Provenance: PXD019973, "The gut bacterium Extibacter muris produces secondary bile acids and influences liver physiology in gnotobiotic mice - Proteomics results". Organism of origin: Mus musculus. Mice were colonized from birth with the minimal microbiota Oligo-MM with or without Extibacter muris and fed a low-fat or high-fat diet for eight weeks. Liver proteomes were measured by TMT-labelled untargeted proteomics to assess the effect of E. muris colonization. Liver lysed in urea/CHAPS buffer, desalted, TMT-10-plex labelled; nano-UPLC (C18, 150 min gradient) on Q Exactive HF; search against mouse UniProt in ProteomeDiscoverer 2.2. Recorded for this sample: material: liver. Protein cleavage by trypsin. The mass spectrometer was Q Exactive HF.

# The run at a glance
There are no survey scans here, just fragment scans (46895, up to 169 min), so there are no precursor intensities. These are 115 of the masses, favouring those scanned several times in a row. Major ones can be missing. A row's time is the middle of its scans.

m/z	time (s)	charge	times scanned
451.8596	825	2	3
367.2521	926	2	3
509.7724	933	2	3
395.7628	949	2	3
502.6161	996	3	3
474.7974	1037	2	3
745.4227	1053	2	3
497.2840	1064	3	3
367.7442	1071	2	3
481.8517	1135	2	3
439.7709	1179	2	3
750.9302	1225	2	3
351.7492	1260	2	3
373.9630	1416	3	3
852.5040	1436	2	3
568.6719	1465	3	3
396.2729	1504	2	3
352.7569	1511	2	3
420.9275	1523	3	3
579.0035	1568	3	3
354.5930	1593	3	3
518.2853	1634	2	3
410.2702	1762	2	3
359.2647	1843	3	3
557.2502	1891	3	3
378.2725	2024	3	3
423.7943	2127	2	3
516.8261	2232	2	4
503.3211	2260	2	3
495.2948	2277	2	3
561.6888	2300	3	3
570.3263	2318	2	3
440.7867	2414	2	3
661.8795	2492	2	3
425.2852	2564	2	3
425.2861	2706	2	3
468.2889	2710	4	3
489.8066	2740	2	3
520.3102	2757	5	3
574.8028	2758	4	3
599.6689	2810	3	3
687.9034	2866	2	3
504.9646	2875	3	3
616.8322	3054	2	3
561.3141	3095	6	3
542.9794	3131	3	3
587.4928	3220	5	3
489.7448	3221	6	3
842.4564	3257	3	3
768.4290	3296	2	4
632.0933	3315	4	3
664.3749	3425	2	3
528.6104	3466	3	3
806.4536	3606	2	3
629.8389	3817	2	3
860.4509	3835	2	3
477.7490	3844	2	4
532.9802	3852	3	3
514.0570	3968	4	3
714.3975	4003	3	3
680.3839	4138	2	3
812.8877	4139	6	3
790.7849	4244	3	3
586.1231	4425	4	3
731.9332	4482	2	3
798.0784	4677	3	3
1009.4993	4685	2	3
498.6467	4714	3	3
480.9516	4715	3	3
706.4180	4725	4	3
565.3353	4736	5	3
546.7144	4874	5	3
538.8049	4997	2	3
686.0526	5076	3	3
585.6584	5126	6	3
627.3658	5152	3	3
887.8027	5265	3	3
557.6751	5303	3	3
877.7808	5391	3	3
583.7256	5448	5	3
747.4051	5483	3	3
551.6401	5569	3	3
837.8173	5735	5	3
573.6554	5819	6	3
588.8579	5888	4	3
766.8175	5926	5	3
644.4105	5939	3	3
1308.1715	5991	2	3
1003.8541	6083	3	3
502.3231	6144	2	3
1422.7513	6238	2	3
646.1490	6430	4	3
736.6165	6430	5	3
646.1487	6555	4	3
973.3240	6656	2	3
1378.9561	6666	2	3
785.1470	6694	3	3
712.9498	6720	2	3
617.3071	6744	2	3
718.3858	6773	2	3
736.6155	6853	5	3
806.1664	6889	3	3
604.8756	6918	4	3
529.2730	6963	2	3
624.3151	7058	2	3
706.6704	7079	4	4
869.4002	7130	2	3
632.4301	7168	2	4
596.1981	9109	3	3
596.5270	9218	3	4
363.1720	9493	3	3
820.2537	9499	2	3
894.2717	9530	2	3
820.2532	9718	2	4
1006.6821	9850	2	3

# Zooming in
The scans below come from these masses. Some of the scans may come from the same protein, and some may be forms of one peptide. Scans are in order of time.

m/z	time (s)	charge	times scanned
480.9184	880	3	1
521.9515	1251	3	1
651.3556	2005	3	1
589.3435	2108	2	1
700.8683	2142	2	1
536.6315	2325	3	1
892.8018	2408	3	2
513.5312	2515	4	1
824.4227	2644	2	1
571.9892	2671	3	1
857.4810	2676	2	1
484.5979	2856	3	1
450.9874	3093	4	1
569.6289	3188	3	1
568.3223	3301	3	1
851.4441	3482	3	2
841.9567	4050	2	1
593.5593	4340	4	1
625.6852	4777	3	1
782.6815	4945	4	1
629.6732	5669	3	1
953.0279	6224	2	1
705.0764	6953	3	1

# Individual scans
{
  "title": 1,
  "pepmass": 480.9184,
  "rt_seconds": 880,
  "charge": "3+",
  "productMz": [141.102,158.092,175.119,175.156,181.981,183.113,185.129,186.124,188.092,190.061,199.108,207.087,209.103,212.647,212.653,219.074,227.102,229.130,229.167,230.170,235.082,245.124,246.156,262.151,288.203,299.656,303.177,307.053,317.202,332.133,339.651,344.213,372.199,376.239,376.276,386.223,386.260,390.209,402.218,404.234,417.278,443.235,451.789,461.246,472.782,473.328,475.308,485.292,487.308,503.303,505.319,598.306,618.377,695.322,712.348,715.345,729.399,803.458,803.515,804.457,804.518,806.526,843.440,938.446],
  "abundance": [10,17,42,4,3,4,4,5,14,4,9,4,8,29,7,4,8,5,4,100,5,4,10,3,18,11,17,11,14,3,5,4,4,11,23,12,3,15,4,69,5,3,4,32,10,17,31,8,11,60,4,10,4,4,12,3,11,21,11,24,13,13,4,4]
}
Best hit: (tmt)-SSVPENHAQSR
Est. probability: 0.99
Close rivals: n/a
Source protein: Serine/arginine repetitive matrix protein 2 (Srrm2, Q8BTI8)
Fragment annotation:
tag ion	230.17
b(2)	404.23
b(3)	503.30
y(1)	175.12
y(4)	461.25
a(3)	475.31
y(1)-NH3	158.09
y(3)	390.21
b(1)	317.20
b(2)-H2O	386.22
y(6)	712.35
y(5)++	299.66
b(5)	729.40
a(2)	376.24
y(5)	598.31
internal-PE-CO	199.11
b(3)-H2O	485.29
internal-HA	209.10
internal-PE	227.10
y(3)-H2O	372.20
y(2)-NH3	245.12
b(6)	843.44
y(8)	938.45
y(6)-NH3	695.32
y(2)	262.15
y(4)-H2O	443.24

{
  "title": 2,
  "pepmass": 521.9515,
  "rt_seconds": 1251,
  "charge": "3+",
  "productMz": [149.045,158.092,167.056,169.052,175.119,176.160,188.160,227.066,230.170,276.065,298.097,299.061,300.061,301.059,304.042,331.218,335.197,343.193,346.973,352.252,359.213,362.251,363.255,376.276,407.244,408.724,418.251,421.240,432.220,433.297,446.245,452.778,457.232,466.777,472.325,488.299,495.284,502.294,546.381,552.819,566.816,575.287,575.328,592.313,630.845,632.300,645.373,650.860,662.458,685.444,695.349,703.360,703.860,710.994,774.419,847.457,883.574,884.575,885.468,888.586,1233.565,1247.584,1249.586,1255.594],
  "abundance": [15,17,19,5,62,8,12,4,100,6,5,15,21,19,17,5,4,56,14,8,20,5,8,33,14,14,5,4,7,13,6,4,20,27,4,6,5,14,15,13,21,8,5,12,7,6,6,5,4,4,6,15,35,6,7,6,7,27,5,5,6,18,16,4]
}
Best hit: (tmt)-ESEK(tmt)AEQER
Est. probability: 0.99
Close rivals: n/a
Source protein: Epidermal growth factor receptor substrate 15-like 1 (Eps15l1, Q60902)
Fragment annotation:
tag ion	230.17
y(1)	175.12
b(4)++	466.78
b(6)++	566.82
b(1)	359.21
y(1)-NH3	158.09
b(5)++	502.29
b(3)	575.29
y(3)	432.22
b(7)++	630.85
y(5)	632.30
b(2)	446.25
internal-SEK(tmt)A	645.37
a(1)	331.22
y(6)++	495.28
a(2)	418.25

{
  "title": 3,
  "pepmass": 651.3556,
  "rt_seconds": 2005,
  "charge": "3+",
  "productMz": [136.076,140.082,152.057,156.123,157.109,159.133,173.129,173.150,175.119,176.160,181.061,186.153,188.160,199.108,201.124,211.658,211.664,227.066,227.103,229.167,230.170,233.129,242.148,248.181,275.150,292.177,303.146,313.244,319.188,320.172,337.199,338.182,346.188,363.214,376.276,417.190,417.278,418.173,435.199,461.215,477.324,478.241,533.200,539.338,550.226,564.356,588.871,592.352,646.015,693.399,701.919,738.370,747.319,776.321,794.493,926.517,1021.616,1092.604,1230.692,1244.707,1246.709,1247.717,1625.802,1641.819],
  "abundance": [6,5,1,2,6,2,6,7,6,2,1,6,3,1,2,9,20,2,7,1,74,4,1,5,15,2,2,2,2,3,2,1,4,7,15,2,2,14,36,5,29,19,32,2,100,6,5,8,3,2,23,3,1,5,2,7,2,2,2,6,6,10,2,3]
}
Best hit: RYDDPEVQK(tmt)DTK(tmt)
Est. probability: 0.99
Close rivals: n/a
Source protein: Stress-70 protein, mitochondrial (Hspa9, P38647)
Fragment annotation:
b(4)	550.23
tag ion	230.17
b(3)	435.20
b(4)-NH3	533.20
y(2)	477.32
y(8)++	701.92
y(1)	376.28
b(3)-NH3	418.17
y(3)	592.35
internal-PEVQK(tmt)D	926.52
internal-PE	227.10
imm Y	136.08
y(6)++	588.87
b(6)	776.32
b(2)	320.17
b(10)++	738.37
b(3)-H2O	417.19
a(2)	292.18
y(5)++	539.34
b(2)-NH3	303.15
y(8)-NH3++	693.40
internal-PE-CO	199.11

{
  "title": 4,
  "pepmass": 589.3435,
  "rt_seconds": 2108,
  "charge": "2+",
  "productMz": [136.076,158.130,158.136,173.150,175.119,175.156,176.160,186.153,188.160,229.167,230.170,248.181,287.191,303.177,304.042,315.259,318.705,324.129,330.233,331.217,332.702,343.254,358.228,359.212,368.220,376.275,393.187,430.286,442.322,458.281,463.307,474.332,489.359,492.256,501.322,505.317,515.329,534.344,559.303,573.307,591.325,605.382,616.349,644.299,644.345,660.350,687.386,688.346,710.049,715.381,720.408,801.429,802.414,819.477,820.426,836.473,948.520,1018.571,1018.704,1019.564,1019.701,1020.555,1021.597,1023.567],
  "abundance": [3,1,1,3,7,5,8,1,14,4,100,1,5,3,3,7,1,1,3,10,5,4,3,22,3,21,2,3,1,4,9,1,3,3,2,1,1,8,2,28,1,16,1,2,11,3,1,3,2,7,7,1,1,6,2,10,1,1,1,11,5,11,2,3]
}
Best hit: (tmt)-EVDAASK(tmt)
Est. probability: 0.99
Close rivals: n/a
Source protein: Craniofacial development protein 1 (Cfdp1, O88271)
Fragment annotation:
tag ion	230.17
b(3)	573.31
b(1)	359.21
y(1)	376.28
y(4)	605.38
b(4)	644.35
a(1)	331.22
y(2)	463.31
y(3)	534.34
y(5)	720.41
b(5)	715.38
y(6)	819.48
b(2)	458.28
a(2)	430.29
a(5)	687.39
b(6)	802.41
a(4)	616.35

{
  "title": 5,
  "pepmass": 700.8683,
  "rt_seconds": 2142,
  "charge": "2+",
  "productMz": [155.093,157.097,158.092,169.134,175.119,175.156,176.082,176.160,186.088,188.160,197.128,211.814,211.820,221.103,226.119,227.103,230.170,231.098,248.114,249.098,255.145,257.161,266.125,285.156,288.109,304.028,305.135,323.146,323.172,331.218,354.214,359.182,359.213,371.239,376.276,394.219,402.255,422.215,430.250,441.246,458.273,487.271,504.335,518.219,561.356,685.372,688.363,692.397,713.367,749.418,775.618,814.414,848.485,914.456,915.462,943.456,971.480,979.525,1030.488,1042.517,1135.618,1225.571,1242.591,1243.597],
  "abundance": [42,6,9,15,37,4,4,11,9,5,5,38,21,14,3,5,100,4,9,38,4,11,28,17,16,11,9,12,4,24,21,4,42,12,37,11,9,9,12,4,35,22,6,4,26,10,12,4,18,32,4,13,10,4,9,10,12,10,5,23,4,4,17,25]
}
Best hit: (tmt)-EAGPETESPVR
Est. probability: 0.90
Close rivals: n/a
Source protein: Peptidyl-prolyl cis-trans isomerase FKBP11 (Fkbp11, Q9D1M7)
Fragment annotation:
tag ion	230.17
b(1)	359.21
y(1)	175.12
y(4)	458.27
a(1)	331.22
y(10)	1042.52
b(3)	487.27
y(3)-NH3	354.21
b(5)	713.37
y(5)-H2O++	285.16
b(6)	814.41
y(3)	371.24
b(2)	430.25
y(6)	688.36
y(9)	971.48
y(2)-NH3	257.16
a(5)	685.37
b(7)	943.46
a(7)	915.46
a(2)	402.26
y(1)-NH3	158.09
b(8)	1030.49
y(4)-NH3	441.25
y(8)	914.46
internal-AGP	226.12

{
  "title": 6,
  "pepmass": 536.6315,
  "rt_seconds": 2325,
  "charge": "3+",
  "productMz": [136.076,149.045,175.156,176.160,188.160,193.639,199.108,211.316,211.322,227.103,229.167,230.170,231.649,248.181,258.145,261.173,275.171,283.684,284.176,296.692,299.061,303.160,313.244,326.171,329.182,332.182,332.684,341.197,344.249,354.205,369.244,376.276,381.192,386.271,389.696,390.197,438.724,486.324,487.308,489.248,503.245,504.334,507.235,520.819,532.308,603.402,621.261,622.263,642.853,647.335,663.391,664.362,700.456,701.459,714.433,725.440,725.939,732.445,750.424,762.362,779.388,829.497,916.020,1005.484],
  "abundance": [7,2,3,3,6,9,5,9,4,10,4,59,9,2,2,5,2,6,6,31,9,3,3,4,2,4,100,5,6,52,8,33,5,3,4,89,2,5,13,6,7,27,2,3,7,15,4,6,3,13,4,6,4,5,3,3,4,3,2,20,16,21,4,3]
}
Best hit: (tmt)-RYDDPEVQK(tmt)
Est. probability: 0.99
Close rivals: n/a
Source protein: Stress-70 protein, mitochondrial (Hspa9, P38647)
Fragment annotation:
b(3)++	332.68
b(4)++	390.20
tag ion	230.17
y(1)	376.28
y(2)	504.33
y(5)	829.50
b(4)-NH3	762.36
b(4)	779.39
y(3)	603.40
y(2)-NH3	487.31
b(3)-NH3	647.34
internal-PE	227.10
b(1)++	193.64
b(2)-NH3	532.31
imm Y	136.08
b(6)++	503.25
b(3)	664.36
b(4)-H2O++	381.19
internal-PE-CO	199.11
y(2)-H2O	486.32
internal-PEV	326.17
b(1)	386.27
y(4)-H2O	714.43
b(6)	1005.48
y(4)	732.45
b(5)++	438.72
b(2)++	275.17

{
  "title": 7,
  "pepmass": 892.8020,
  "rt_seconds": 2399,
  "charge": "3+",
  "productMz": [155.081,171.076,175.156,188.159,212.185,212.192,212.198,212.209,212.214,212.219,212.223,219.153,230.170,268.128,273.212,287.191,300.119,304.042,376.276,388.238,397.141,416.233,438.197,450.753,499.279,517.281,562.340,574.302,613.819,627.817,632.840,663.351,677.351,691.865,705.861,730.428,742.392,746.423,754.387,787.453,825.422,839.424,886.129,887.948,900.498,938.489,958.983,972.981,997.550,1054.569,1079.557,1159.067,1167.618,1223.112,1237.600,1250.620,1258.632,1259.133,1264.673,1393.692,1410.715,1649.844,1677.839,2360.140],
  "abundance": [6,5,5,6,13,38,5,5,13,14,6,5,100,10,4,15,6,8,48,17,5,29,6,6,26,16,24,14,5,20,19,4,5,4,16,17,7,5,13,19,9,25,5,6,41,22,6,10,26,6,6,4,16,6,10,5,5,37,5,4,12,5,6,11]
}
Best hit: (tmt)-GEPGAPGENGTPGQAGARGLPGERGR picked at isotope +2
Est. probability: 0.35
Close rivals: n/a
Source protein: Collagen alpha-2(I) chain (Col1a2, Q01149), if the peptide is right
Fragment annotation:
tag ion	230.17
b(2)	416.23
y(9)	997.55
y(9)++	499.28
y(3)	388.24
y(4)	517.28
b(1)	287.19
y(5)	574.30
b(22)++	1079.56
b(25)++	1250.62
precursor-H2O+++	886.13

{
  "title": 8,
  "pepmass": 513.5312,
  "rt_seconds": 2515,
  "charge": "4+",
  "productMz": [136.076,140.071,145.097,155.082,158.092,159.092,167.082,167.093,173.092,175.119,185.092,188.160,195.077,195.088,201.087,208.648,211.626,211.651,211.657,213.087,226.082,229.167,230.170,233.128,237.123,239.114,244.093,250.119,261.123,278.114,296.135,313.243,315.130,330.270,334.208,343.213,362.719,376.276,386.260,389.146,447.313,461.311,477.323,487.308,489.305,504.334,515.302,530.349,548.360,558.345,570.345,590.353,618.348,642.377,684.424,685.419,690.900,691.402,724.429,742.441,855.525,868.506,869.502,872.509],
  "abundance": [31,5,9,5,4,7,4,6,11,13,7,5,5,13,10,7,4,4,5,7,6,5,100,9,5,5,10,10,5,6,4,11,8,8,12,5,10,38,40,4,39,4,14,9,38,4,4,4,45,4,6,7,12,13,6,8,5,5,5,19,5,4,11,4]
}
Best hit: MK(tmt)ETAENYLGHTAK(tmt)
Est. probability: 0.99
Close rivals: n/a
Source protein: Stress-70 protein, mitochondrial (Hspa9, P38647)
Fragment annotation:
tag ion	230.17
y(3)	548.36
y(2)	447.31
y(1)	376.28
b(2)	489.31
imm Y	136.08
y(5)	742.44
y(4)-H2O++	334.21
b(3)	618.35
y(5)-H2O++	362.72
y(4)	685.42
internal-AEN	315.13
a(3)	590.35
y(6)	855.53
y(4)++	343.21
y(5)-H2O	724.43
a(2)	461.31
internal-GHT	296.14
y(3)-H2O	530.35

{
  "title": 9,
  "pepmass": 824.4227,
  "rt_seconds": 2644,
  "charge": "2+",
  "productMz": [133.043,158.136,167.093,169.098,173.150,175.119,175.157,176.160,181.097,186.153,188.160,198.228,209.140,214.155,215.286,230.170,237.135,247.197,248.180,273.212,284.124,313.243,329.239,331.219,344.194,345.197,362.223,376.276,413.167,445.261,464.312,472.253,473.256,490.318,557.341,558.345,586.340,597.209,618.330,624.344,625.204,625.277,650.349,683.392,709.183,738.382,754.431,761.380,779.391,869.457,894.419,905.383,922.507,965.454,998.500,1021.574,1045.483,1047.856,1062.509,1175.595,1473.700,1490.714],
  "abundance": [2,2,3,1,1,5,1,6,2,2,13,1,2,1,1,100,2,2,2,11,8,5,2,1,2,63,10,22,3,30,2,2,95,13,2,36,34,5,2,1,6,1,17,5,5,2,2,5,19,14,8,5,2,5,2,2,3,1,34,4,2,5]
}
Best hit: (tmt)-DQLPADEC(cam)NK(tmt)
Est. probability: 0.99
Close rivals: n/a
Source protein: Stress-70 protein, mitochondrial (Hspa9, P38647)
Fragment annotation:
tag ion	230.17
b(2)	473.26
b(1)	345.20
a(3)	558.35
y(7)	1062.51
b(3)	586.34
a(2)	445.26
y(1)	376.28
y(4)	779.39
y(3)	650.35
b(6)	869.46
y(2)	490.32
internal-PAD	284.12
y(5)	894.42
y(6)	965.45
y(4)-H2O	761.38
b(4)	683.39
y(8)	1175.60
y(7)-NH3	1045.48
internal-PADE	413.17
b(7)	998.50
imm C(cam)	133.04
b(5)	754.43
internal-PA	169.10

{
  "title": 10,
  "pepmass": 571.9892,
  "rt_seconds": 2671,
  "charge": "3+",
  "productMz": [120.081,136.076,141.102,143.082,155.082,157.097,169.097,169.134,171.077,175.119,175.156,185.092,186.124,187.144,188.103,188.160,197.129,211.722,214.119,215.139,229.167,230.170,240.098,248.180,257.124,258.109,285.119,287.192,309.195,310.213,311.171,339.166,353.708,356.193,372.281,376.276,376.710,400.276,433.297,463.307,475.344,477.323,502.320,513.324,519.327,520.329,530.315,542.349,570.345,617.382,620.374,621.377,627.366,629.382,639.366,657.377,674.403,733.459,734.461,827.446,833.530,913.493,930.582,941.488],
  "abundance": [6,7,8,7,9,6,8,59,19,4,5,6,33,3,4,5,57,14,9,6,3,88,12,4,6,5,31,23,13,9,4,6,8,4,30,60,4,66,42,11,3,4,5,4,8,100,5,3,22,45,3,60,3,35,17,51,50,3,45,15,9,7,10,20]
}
Best hit: (tmt)-GLP(ox)GSP(ox)GNVGPSGK(tmt)
Est. probability: 0.75
Close rivals: n/a
Source protein: Collagen alpha-2(I) chain (Col1a2, Q01149), if the peptide is right
Fragment annotation:
y(3)	520.33
tag ion	230.17
b(2)	400.28
y(1)	376.28
b(5)	657.38
y(5)	674.40
y(4)	617.38
y(2)	433.30
a(5)	629.38
internal-NV-CO	186.12
internal-P(ox)GN	285.12
a(2)	372.28
b(1)	287.19
b(4)	570.35
b(8)	941.49
internal-P(ox)G	171.08
b(5)-H2O	639.37
b(7)	827.45
y(4)++	309.20
internal-P(ox)GS-H2O	240.10
internal-GP	155.08
internal-NV	214.12
a(8)	913.49
internal-P(ox)G-CO	143.08
internal-VG	157.10
internal-PS	185.09
internal-P(ox)GS	258.11
y(3)-H2O	502.32
b(3)	513.32
a(4)	542.35

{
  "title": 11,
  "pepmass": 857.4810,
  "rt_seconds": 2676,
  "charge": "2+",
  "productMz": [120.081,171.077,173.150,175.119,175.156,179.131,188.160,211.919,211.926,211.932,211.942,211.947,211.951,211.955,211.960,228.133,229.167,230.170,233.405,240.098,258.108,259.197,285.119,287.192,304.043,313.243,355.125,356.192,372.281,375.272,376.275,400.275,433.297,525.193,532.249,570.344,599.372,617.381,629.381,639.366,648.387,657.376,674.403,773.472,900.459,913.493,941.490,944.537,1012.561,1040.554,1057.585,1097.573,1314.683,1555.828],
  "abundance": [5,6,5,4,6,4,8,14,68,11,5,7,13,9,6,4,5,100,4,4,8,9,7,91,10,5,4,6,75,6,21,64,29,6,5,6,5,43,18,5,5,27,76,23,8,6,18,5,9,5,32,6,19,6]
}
Best hit: (tmt)-GLP(ox)GSP(ox)GNVGPSGK(tmt)
Est. probability: 0.75
Close rivals: n/a
Source protein: Collagen alpha-2(I) chain (Col1a2, Q01149), if the peptide is right
Fragment annotation:
tag ion	230.17
b(1)	287.19
y(5)	674.40
a(2)	372.28
b(2)	400.28
y(4)	617.38
y(9)	1057.59
y(2)	433.30
b(5)	657.38
y(6)	773.47
y(1)	376.28
y(12)	1314.68
a(5)	629.38
b(8)	941.49
a(1)	259.20
a(9)	1012.56
internal-P(ox)GS	258.11
internal-P(ox)GN	285.12
b(4)	570.34
a(8)	913.49
b(10)	1097.57
internal-P(ox)G	171.08
y(8)	944.54
b(9)	1040.55
b(5)-H2O	639.37
y(4)-H2O	599.37
internal-P(ox)GS-H2O	240.10

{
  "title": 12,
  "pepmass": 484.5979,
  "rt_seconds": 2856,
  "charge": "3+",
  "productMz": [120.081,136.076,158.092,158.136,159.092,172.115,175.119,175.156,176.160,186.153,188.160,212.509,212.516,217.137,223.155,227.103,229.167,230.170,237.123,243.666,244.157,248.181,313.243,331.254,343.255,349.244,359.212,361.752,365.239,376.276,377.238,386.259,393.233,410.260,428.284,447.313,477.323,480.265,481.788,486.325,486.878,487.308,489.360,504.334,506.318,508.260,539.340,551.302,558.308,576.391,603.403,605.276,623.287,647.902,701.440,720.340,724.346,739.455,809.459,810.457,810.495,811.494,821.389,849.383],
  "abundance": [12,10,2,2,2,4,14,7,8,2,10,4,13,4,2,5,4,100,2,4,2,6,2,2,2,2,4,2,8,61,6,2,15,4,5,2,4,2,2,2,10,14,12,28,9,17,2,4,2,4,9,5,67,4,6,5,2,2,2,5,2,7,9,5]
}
Against scan 6, this peptide measures about 156.10 Da lighter. Shared peaks include scan 6's y(1), y(2) and y(3). Moved by the same mass: that scan's b(3) to 508.26 (b(2) here), b(4) to 623.29 (b(3) here), b(6) to 849.38 (b(5) here).
Best hit: (tmt)-YDDPEVQK(tmt)
Est. probability: 0.99
Close rivals: n/a
Source protein: Stress-70 protein, mitochondrial (Hspa9, P38647)
Fragment annotation:
tag ion	230.17
b(3)	623.29
y(1)	376.28
y(2)	504.33
b(2)	508.26
b(1)	393.23
y(2)-NH3	487.31
imm Y	136.08
a(5)	821.39
y(3)	603.40
a(1)	365.24
y(5)-H2O	811.49
b(4)	720.34
internal-PE	227.10
b(5)	849.38
b(3)-H2O	605.28
y(2)-H2O	486.33
y(2)-NH3++	244.16
a(2)	480.27

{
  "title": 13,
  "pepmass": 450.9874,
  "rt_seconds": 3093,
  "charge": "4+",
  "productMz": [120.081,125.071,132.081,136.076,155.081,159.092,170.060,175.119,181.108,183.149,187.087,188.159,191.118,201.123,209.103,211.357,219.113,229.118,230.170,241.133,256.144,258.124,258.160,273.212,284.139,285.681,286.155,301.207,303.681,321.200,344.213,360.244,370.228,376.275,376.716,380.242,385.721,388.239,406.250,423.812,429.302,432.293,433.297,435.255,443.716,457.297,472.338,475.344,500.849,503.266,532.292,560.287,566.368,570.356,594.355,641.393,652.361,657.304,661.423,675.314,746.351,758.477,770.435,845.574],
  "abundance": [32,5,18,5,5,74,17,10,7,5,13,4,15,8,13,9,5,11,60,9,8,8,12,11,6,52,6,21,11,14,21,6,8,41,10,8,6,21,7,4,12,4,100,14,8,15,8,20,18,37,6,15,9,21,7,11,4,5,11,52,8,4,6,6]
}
Best hit: (tmt)-ASN(deam)GDAWVEAHGK(tmt)
Est. probability: 0.99
Close rivals: n/a
Source protein: Stress-70 protein, mitochondrial (Hspa9, P38647)
Fragment annotation:
y(2)	433.30
imm W	159.09
tag ion	230.17
y(3)++	285.68
b(5)	675.31
y(1)	376.28
b(3)	503.27
b(1)	301.21
y(3)	570.36
b(2)	388.24
b(4)	560.29
y(4)++	321.20
y(6)++	435.26
internal-AH	209.10
internal-WV-CO	258.16
y(4)	641.39
a(1)	273.21
internal-VE	229.12
y(5)-H2O++	376.72
internal-AW	258.12
b(6)	746.35
internal-VE-CO	201.12
b(2)-H2O	370.23
internal-AH-CO	181.11
a(4)	532.29
a(2)	360.24
y(5)++	385.72
y(5)	770.44
internal-WV	286.16
b(5)-H2O	657.30

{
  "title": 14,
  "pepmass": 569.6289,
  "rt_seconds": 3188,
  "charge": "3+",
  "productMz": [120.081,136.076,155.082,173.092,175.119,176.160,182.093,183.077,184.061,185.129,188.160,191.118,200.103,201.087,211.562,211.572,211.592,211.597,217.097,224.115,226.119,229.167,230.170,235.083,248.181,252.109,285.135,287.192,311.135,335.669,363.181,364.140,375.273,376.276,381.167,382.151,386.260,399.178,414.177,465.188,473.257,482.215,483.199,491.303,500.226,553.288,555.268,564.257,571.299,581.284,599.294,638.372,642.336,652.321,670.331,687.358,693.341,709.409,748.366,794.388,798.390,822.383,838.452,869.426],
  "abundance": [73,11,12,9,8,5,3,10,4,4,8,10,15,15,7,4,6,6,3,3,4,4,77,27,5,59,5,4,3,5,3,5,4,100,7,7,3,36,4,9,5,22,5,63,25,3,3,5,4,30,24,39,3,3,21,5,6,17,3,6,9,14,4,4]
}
Best hit: NHFTVAQAEAFDK(tmt)
Est. probability: 0.99
Close rivals: n/a
Source protein: Sulfotransferase 2A8 (Sult2a8, Q8BGL3) (or a close relative)
Fragment annotation:
y(1)	376.28
tag ion	230.17
imm F	120.08
y(2)	491.30
b(2)	252.11
y(3)	638.37
b(3)	399.18
b(5)-H2O	581.28
b(2)-NH3	235.08
b(4)	500.23
b(5)	599.29
b(4)-H2O	482.22
b(6)	670.33
y(4)	709.41
internal-AQ	200.10
internal-AE	201.09
internal-AE-H2O	183.08
b(7)	798.39
internal-AE-CO	173.09
b(3)-H2O	381.17
b(3)-NH3	382.15
internal-HF	285.14
b(4)-NH3	483.20
b(6)++	335.67
a(5)	571.30
y(5)	838.45
b(8)	869.43
b(6)-H2O	652.32
a(6)	642.34
a(2)	224.12

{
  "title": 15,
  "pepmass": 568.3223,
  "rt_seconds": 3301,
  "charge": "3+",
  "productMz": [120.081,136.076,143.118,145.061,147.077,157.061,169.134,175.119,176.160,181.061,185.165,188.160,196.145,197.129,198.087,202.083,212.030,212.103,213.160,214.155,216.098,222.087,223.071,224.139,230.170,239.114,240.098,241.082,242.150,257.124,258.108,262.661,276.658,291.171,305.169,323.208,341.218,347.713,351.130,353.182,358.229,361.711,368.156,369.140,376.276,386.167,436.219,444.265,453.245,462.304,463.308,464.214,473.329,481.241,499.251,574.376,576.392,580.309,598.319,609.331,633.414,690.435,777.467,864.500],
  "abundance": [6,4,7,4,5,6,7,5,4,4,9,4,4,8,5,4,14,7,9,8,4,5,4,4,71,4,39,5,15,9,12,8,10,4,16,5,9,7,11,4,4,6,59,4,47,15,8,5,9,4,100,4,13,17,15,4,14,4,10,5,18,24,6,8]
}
Best hit: EQQIVIQSSGGLSK(tmt)
Est. probability: 0.99
Close rivals: n/a
Source protein: Stress-70 protein, mitochondrial (Hspa9, P38647)
Fragment annotation:
y(2)	463.31
tag ion	230.17
b(3)-H2O	368.16
y(1)	376.28
b(2)-H2O	240.10
y(5)	690.44
y(4)	633.41
b(4)-H2O	481.24
internal-QI	242.15
b(3)	386.17
b(4)	499.25
y(3)	576.39
b(2)	258.11
b(5)	598.32
internal-QQ	257.12
internal-QIV	341.22
internal-IV	213.16
internal-IV-CO	185.17
internal-QI-CO	214.16
y(7)	864.50
y(6)	777.47
b(2)-NH3	241.08
internal-QS-H2O	198.09
internal-QS	216.10
internal-SG	145.06
internal-SGG	202.08
b(5)-H2O	580.31
b(3)-NH3	369.14

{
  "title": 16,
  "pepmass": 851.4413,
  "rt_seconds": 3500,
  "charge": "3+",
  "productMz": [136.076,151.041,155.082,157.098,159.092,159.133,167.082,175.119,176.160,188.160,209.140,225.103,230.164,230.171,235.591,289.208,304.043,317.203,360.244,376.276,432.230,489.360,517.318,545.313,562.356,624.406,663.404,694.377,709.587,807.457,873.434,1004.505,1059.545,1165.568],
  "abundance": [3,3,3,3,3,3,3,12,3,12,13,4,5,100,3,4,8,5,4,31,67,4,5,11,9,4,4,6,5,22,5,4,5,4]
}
Best hit: (tmt)-SDLPGSEK(tmt)DNEDGSTWK(tmt)
Est. probability: 0.99
Close rivals: n/a
Source protein: Na(+)/H(+) exchange regulatory cofactor NHE-RF2 (Nherf2, Q9JHL1)
Fragment annotation:
tag ion	230.17
b(2)	432.23
y(1)	376.28
y(5)	807.46
b(3)	545.31
y(2)	562.36
b(9)++	694.38
b(12)++	873.43
b(1)	317.20
a(3)	517.32
y(8)	1165.57
y(3)	663.40
a(1)	289.21
y(14)++	1004.51
imm W	159.09
internal-PG	155.08

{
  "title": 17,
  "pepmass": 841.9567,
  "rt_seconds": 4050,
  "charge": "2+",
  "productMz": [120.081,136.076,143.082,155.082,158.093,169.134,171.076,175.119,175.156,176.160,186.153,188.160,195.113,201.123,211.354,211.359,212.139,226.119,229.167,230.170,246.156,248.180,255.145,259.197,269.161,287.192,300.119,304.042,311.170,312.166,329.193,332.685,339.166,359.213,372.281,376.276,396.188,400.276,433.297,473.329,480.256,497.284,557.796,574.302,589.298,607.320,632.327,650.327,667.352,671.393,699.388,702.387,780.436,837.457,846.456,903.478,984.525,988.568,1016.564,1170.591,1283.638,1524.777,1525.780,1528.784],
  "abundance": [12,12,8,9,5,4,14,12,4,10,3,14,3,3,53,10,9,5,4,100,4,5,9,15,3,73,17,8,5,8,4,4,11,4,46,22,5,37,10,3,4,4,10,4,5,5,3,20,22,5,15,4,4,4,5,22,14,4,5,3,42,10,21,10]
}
Best hit: (tmt)-GLP(ox)GEFGLP(ox)GPAGPR
Est. probability: 0.75
Close rivals: n/a
Source protein: Collagen alpha-2(I) chain (Col1a2, Q01149), if the peptide is right
Fragment annotation:
tag ion	230.17
b(1)	287.19
a(2)	372.28
y(13)	1283.64
b(2)	400.28
b(7)	903.48
y(7)	667.35
y(7)-NH3	650.33
internal-P(ox)GE	300.12
b(5)	699.39
a(1)	259.20
internal-P(ox)G	171.08
y(10)	984.53
y(1)	175.12
imm F	120.08
internal-P(ox)GPA	339.17
internal-GP	155.08
y(2)-NH3	255.15
internal-P(ox)G-CO	143.08
y(3)-NH3	312.17
internal-GPA	226.12
b(6)	846.46
y(1)-NH3	158.09
a(5)	671.39
b(8)	1016.56
internal-P(ox)GPAG	396.19
y(9)	837.46
y(8)	780.44
y(3)	329.19
y(5)-NH3	480.26
y(5)	497.28
a(8)	988.57
y(12)	1170.59

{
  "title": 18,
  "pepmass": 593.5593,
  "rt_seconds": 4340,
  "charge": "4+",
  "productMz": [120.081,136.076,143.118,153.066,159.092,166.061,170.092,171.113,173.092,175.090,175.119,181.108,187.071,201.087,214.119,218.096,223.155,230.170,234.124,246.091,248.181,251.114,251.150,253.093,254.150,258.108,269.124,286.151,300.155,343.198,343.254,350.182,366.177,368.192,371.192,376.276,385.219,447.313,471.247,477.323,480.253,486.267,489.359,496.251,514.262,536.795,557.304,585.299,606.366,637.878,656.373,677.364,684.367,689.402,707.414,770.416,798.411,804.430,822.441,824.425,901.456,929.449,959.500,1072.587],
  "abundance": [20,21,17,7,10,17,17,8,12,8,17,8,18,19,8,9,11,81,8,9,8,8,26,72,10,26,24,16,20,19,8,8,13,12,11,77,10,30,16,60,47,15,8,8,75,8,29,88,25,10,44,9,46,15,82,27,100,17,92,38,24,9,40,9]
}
Best hit: ERVEAVNMAEGIIHDTETK(tmt)
Est. probability: 0.98
Close rivals: n/a
Source protein: Stress-70 protein, mitochondrial (Hspa9, P38647)
Fragment annotation:
b(7)	798.41
y(5)	822.44
b(5)	585.30
y(4)	707.41
tag ion	230.17
y(1)	376.28
b(4)	514.26
internal-HD	253.09
y(2)	477.32
y(6)++	480.25
b(6)	684.37
a(6)	656.37
y(6)	959.50
a(5)	557.30
a(7)	770.42
internal-IH	251.15
internal-AEG	258.11
y(3)	606.37
a(8)	901.46
b(2)-NH3	269.12
internal-VEA	300.16
internal-EA	201.09
internal-EG	187.07
internal-AV-CO	143.12
y(5)-H2O	804.43
b(2)	286.15
y(6)-H2O++	471.25
y(4)-H2O	689.40
a(4)	486.27
internal-IHD	366.18
internal-EA-CO	173.09
b(3)-NH3	368.19
internal-AEGI	371.19
internal-IH-CO	223.16
b(3)	385.22
b(8)	929.45
internal-NM	246.09
y(7)	1072.59
internal-NM-CO	218.10
y(10)-H2O++	677.36
internal-VN	214.12
internal-AV	171.11
y(7)++	536.80
b(4)-H2O	496.25

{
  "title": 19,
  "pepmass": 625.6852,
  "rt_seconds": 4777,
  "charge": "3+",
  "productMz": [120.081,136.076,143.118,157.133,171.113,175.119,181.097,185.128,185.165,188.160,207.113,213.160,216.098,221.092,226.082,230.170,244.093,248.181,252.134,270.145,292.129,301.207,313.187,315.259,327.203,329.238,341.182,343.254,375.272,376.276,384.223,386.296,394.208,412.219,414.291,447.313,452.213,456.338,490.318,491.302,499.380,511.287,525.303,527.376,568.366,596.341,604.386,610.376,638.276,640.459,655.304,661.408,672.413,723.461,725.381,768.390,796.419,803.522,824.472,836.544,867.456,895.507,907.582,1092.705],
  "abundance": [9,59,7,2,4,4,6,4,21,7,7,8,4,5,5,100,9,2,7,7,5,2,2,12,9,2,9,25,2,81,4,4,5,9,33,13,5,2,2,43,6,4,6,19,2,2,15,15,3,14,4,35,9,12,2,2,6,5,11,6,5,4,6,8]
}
Best hit: VINEPTAAALAYGLDK(tmt)
Est. probability: 0.99
Close rivals: n/a
Source protein: Stress-70 protein, mitochondrial (Hspa9, P38647)
Fragment annotation:
tag ion	230.17
y(1)	376.28
imm Y	136.08
y(2)	491.30
y(4)	661.41
a(2)	185.17
y(3)	604.39
y(5)	824.47
internal-PTAAA	412.22
internal-PTAA	341.18
b(3)	327.20
b(2)	213.16
internal-PTA	270.15
internal-PTA-H2O	252.13
internal-PTAAAL	525.30
b(8)	796.42
b(9)	867.46
internal-AYG	292.13
y(6)	895.51
b(7)	725.38

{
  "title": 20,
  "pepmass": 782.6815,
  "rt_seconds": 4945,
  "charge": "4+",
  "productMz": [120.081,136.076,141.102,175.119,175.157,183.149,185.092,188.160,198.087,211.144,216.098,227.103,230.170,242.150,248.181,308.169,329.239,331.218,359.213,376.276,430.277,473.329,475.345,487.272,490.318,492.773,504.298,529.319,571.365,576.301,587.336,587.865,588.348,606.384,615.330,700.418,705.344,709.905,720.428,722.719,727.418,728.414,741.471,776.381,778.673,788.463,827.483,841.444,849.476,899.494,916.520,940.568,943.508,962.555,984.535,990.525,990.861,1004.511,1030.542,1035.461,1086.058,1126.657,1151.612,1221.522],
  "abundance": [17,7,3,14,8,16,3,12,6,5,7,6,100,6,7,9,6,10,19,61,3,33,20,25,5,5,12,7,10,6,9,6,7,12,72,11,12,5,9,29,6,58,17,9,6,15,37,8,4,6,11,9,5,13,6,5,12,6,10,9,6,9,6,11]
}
Best hit: (tmt)-EQQIVIQSSGGLSK(tmt)DDIENMVK(tmt) plus a sodium ion in place of a proton (+21.982 Da), site not determined
Est. probability: 0.90
Close rivals: n/a
Source protein: Stress-70 protein, mitochondrial (Hspa9, P38647)
Fragment annotation:
tag ion	230.17
b(3)	615.33
y(1)	376.28
b(4)	728.41
b(5)	827.48
b(2)	487.27
y(2)	475.35
b(1)	359.21
y(6)	962.56
y(3)	606.38
a(4)	700.42
a(1)	331.22
y(15)++	1030.54
a(3)	587.34
y(4)	720.43
b(6)	940.57
internal-QS	216.10
internal-QS-H2O	198.09
internal-QI	242.15
y(16)-NH3++	1086.06
y(13)++	943.51
y(5)	849.48

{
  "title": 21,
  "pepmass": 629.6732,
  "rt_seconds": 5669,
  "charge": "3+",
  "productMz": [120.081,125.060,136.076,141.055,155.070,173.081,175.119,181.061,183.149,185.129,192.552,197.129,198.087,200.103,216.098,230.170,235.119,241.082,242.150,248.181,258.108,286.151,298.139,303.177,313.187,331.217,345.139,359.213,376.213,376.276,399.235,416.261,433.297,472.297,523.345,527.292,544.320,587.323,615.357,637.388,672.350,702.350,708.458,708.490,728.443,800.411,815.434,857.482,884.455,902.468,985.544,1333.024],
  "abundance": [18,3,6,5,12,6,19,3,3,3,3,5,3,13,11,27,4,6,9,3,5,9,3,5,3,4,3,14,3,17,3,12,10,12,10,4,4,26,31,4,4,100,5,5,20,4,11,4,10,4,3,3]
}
Best hit: (tmt)-ELDDISQEIAQLQR
Est. probability: 0.99
Close rivals: n/a
Source protein: Epidermal growth factor receptor substrate 15-like 1 (Eps15l1, Q60902)
Fragment annotation:
b(4)	702.35
y(5)	615.36
tag ion	230.17
b(3)	587.32
y(6)	728.44
y(1)	175.12
b(1)	359.21
internal-AQ	200.10
y(3)	416.26
b(2)	472.30
internal-SQ	216.10
b(5)	815.43
b(6)-H2O	884.46
y(2)-NH3	286.15
internal-QL	242.15
internal-QE	258.11
y(2)	303.18
y(4)	544.32
y(7)	857.48
y(4)-NH3	527.29
b(6)	902.47
a(1)	331.22
internal-SQE	345.14
internal-IAQ	313.19
y(8)	985.54
internal-IA	185.13
internal-SQ-H2O	198.09
y(3)-NH3	399.24

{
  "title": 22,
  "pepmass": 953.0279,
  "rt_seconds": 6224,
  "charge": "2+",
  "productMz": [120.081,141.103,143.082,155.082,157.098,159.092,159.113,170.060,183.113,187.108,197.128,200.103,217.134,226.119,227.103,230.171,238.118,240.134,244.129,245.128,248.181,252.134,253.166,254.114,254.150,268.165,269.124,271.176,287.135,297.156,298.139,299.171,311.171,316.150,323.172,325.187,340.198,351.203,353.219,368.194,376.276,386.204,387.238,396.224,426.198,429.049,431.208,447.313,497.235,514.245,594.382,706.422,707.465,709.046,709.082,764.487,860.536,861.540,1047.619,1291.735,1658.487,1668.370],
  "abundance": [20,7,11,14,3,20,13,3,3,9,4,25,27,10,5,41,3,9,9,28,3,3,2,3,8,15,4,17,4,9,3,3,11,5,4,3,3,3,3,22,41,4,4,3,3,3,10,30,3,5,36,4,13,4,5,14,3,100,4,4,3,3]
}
Best hit: AAGVSVEPFWPGLFAK(tmt)
Est. probability: 0.99
Close rivals: n/a
Source protein: Large ribosomal subunit protein P1 (Rplp1, P47955)
Fragment annotation:
y(6)	861.54
tag ion	230.17
y(1)	376.28
y(3)	594.38
y(2)	447.31
internal-PF	245.13
internal-PF-CO	217.13
b(3)	200.10
b(5)-H2O	368.19
imm W	159.09
imm F	120.08
a(4)	271.18
internal-PGL	268.17
internal-PG	155.08
y(5)	764.49
internal-VS-CO	159.11
y(4)	707.47
b(2)	143.08
internal-GVS-H2O	226.12
internal-PFW	431.21
internal-VS	187.11
internal-GVS	244.13
internal-SVE	316.15
internal-EP	227.10
y(9)	1291.74
y(7)	1047.62
b(5)	386.20
internal-GV	157.10
internal-SVE-H2O	298.14
b(4)	299.17

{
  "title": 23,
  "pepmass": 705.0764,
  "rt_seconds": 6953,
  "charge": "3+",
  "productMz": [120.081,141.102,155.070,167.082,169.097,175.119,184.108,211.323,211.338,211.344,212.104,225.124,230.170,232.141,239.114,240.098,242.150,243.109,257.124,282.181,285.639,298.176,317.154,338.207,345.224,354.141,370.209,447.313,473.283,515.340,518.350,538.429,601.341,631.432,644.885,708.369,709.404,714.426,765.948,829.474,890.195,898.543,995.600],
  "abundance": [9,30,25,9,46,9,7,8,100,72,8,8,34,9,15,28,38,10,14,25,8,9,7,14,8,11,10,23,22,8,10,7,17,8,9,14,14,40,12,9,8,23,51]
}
Best hit: GAAGIPGGK(tmt)GEK(tmt)GETGLR
Est. probability: 0.80
Close rivals: n/a
Source protein: Collagen alpha-2(I) chain (Col1a2, Q01149), if the peptide is right
Fragment annotation:
tag ion	230.17
b(4)-H2O	239.11
b(4)	257.12
b(5)	370.21
y(1)	175.12
y(3)	345.22

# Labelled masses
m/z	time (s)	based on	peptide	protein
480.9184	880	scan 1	(tmt)-SSVPENHAQSR	Srrm2
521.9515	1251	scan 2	(tmt)-ESEK(tmt)AEQER	Eps15l1
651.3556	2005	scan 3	RYDDPEVQK(tmt)DTK(tmt)	Hspa9
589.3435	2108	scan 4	(tmt)-EVDAASK(tmt)	Cfdp1
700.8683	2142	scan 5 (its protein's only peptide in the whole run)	(tmt)-EAGPETESPVR	Fkbp11 (rests on one peptide)
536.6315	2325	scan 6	(tmt)-RYDDPEVQK(tmt)	Hspa9
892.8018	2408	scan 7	(tmt)-GEPGAPGENGTPGQAGARGLPGERGR picked at isotope +2 (only a guess)	Col1a2, if the peptide is right
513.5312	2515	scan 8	MK(tmt)ETAENYLGHTAK(tmt)	Hspa9
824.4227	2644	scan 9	(tmt)-DQLPADEC(cam)NK(tmt)	Hspa9
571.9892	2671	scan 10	(tmt)-GLP(ox)GSP(ox)GNVGPSGK(tmt) (uncertain)	Col1a2, if the peptide is right
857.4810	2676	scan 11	(tmt)-GLP(ox)GSP(ox)GNVGPSGK(tmt) (uncertain)	Col1a2, if the peptide is right
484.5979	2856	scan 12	(tmt)-YDDPEVQK(tmt)	Hspa9
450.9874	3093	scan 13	(tmt)-ASN(deam)GDAWVEAHGK(tmt)	Hspa9
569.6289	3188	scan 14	NHFTVAQAEAFDK(tmt)	Sult2a8 (or a close relative)
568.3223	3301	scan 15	EQQIVIQSSGGLSK(tmt)	Hspa9
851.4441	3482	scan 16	(tmt)-SDLPGSEK(tmt)DNEDGSTWK(tmt)	Nherf2
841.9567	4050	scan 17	(tmt)-GLP(ox)GEFGLP(ox)GPAGPR (uncertain)	Col1a2, if the peptide is right
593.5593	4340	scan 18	ERVEAVNMAEGIIHDTETK(tmt)	Hspa9
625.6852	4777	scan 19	VINEPTAAALAYGLDK(tmt)	Hspa9
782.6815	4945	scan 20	(tmt)-EQQIVIQSSGGLSK(tmt)DDIENMVK(tmt) and a sodium ion in place of a proton (+21.982 Da), position not fixed by the fragments	Hspa9
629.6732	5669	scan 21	(tmt)-ELDDISQEIAQLQR	Eps15l1
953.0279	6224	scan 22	AAGVSVEPFWPGLFAK(tmt)	Rplp1
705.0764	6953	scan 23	GAAGIPGGK(tmt)GEK(tmt)GETGLR (uncertain)	Col1a2, if the peptide is right

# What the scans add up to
- Scans 2 and 21: 2 peptides of Epidermal growth factor receptor substrate 15-like 1 (Eps15l1, Q60902). These scans cover residues 383-396 and 874-882 of its 907 residues.
- Scans 3, 6, 8, 9, 12, 13, 15, 18, 19 and 20: 10 peptides of Stress-70 protein, mitochondrial (Hspa9, P38647). These scans cover residues 127-138, 147-159, 174-187, 219-234, 542-563, 577-595 and 601-610 of its 679 residues.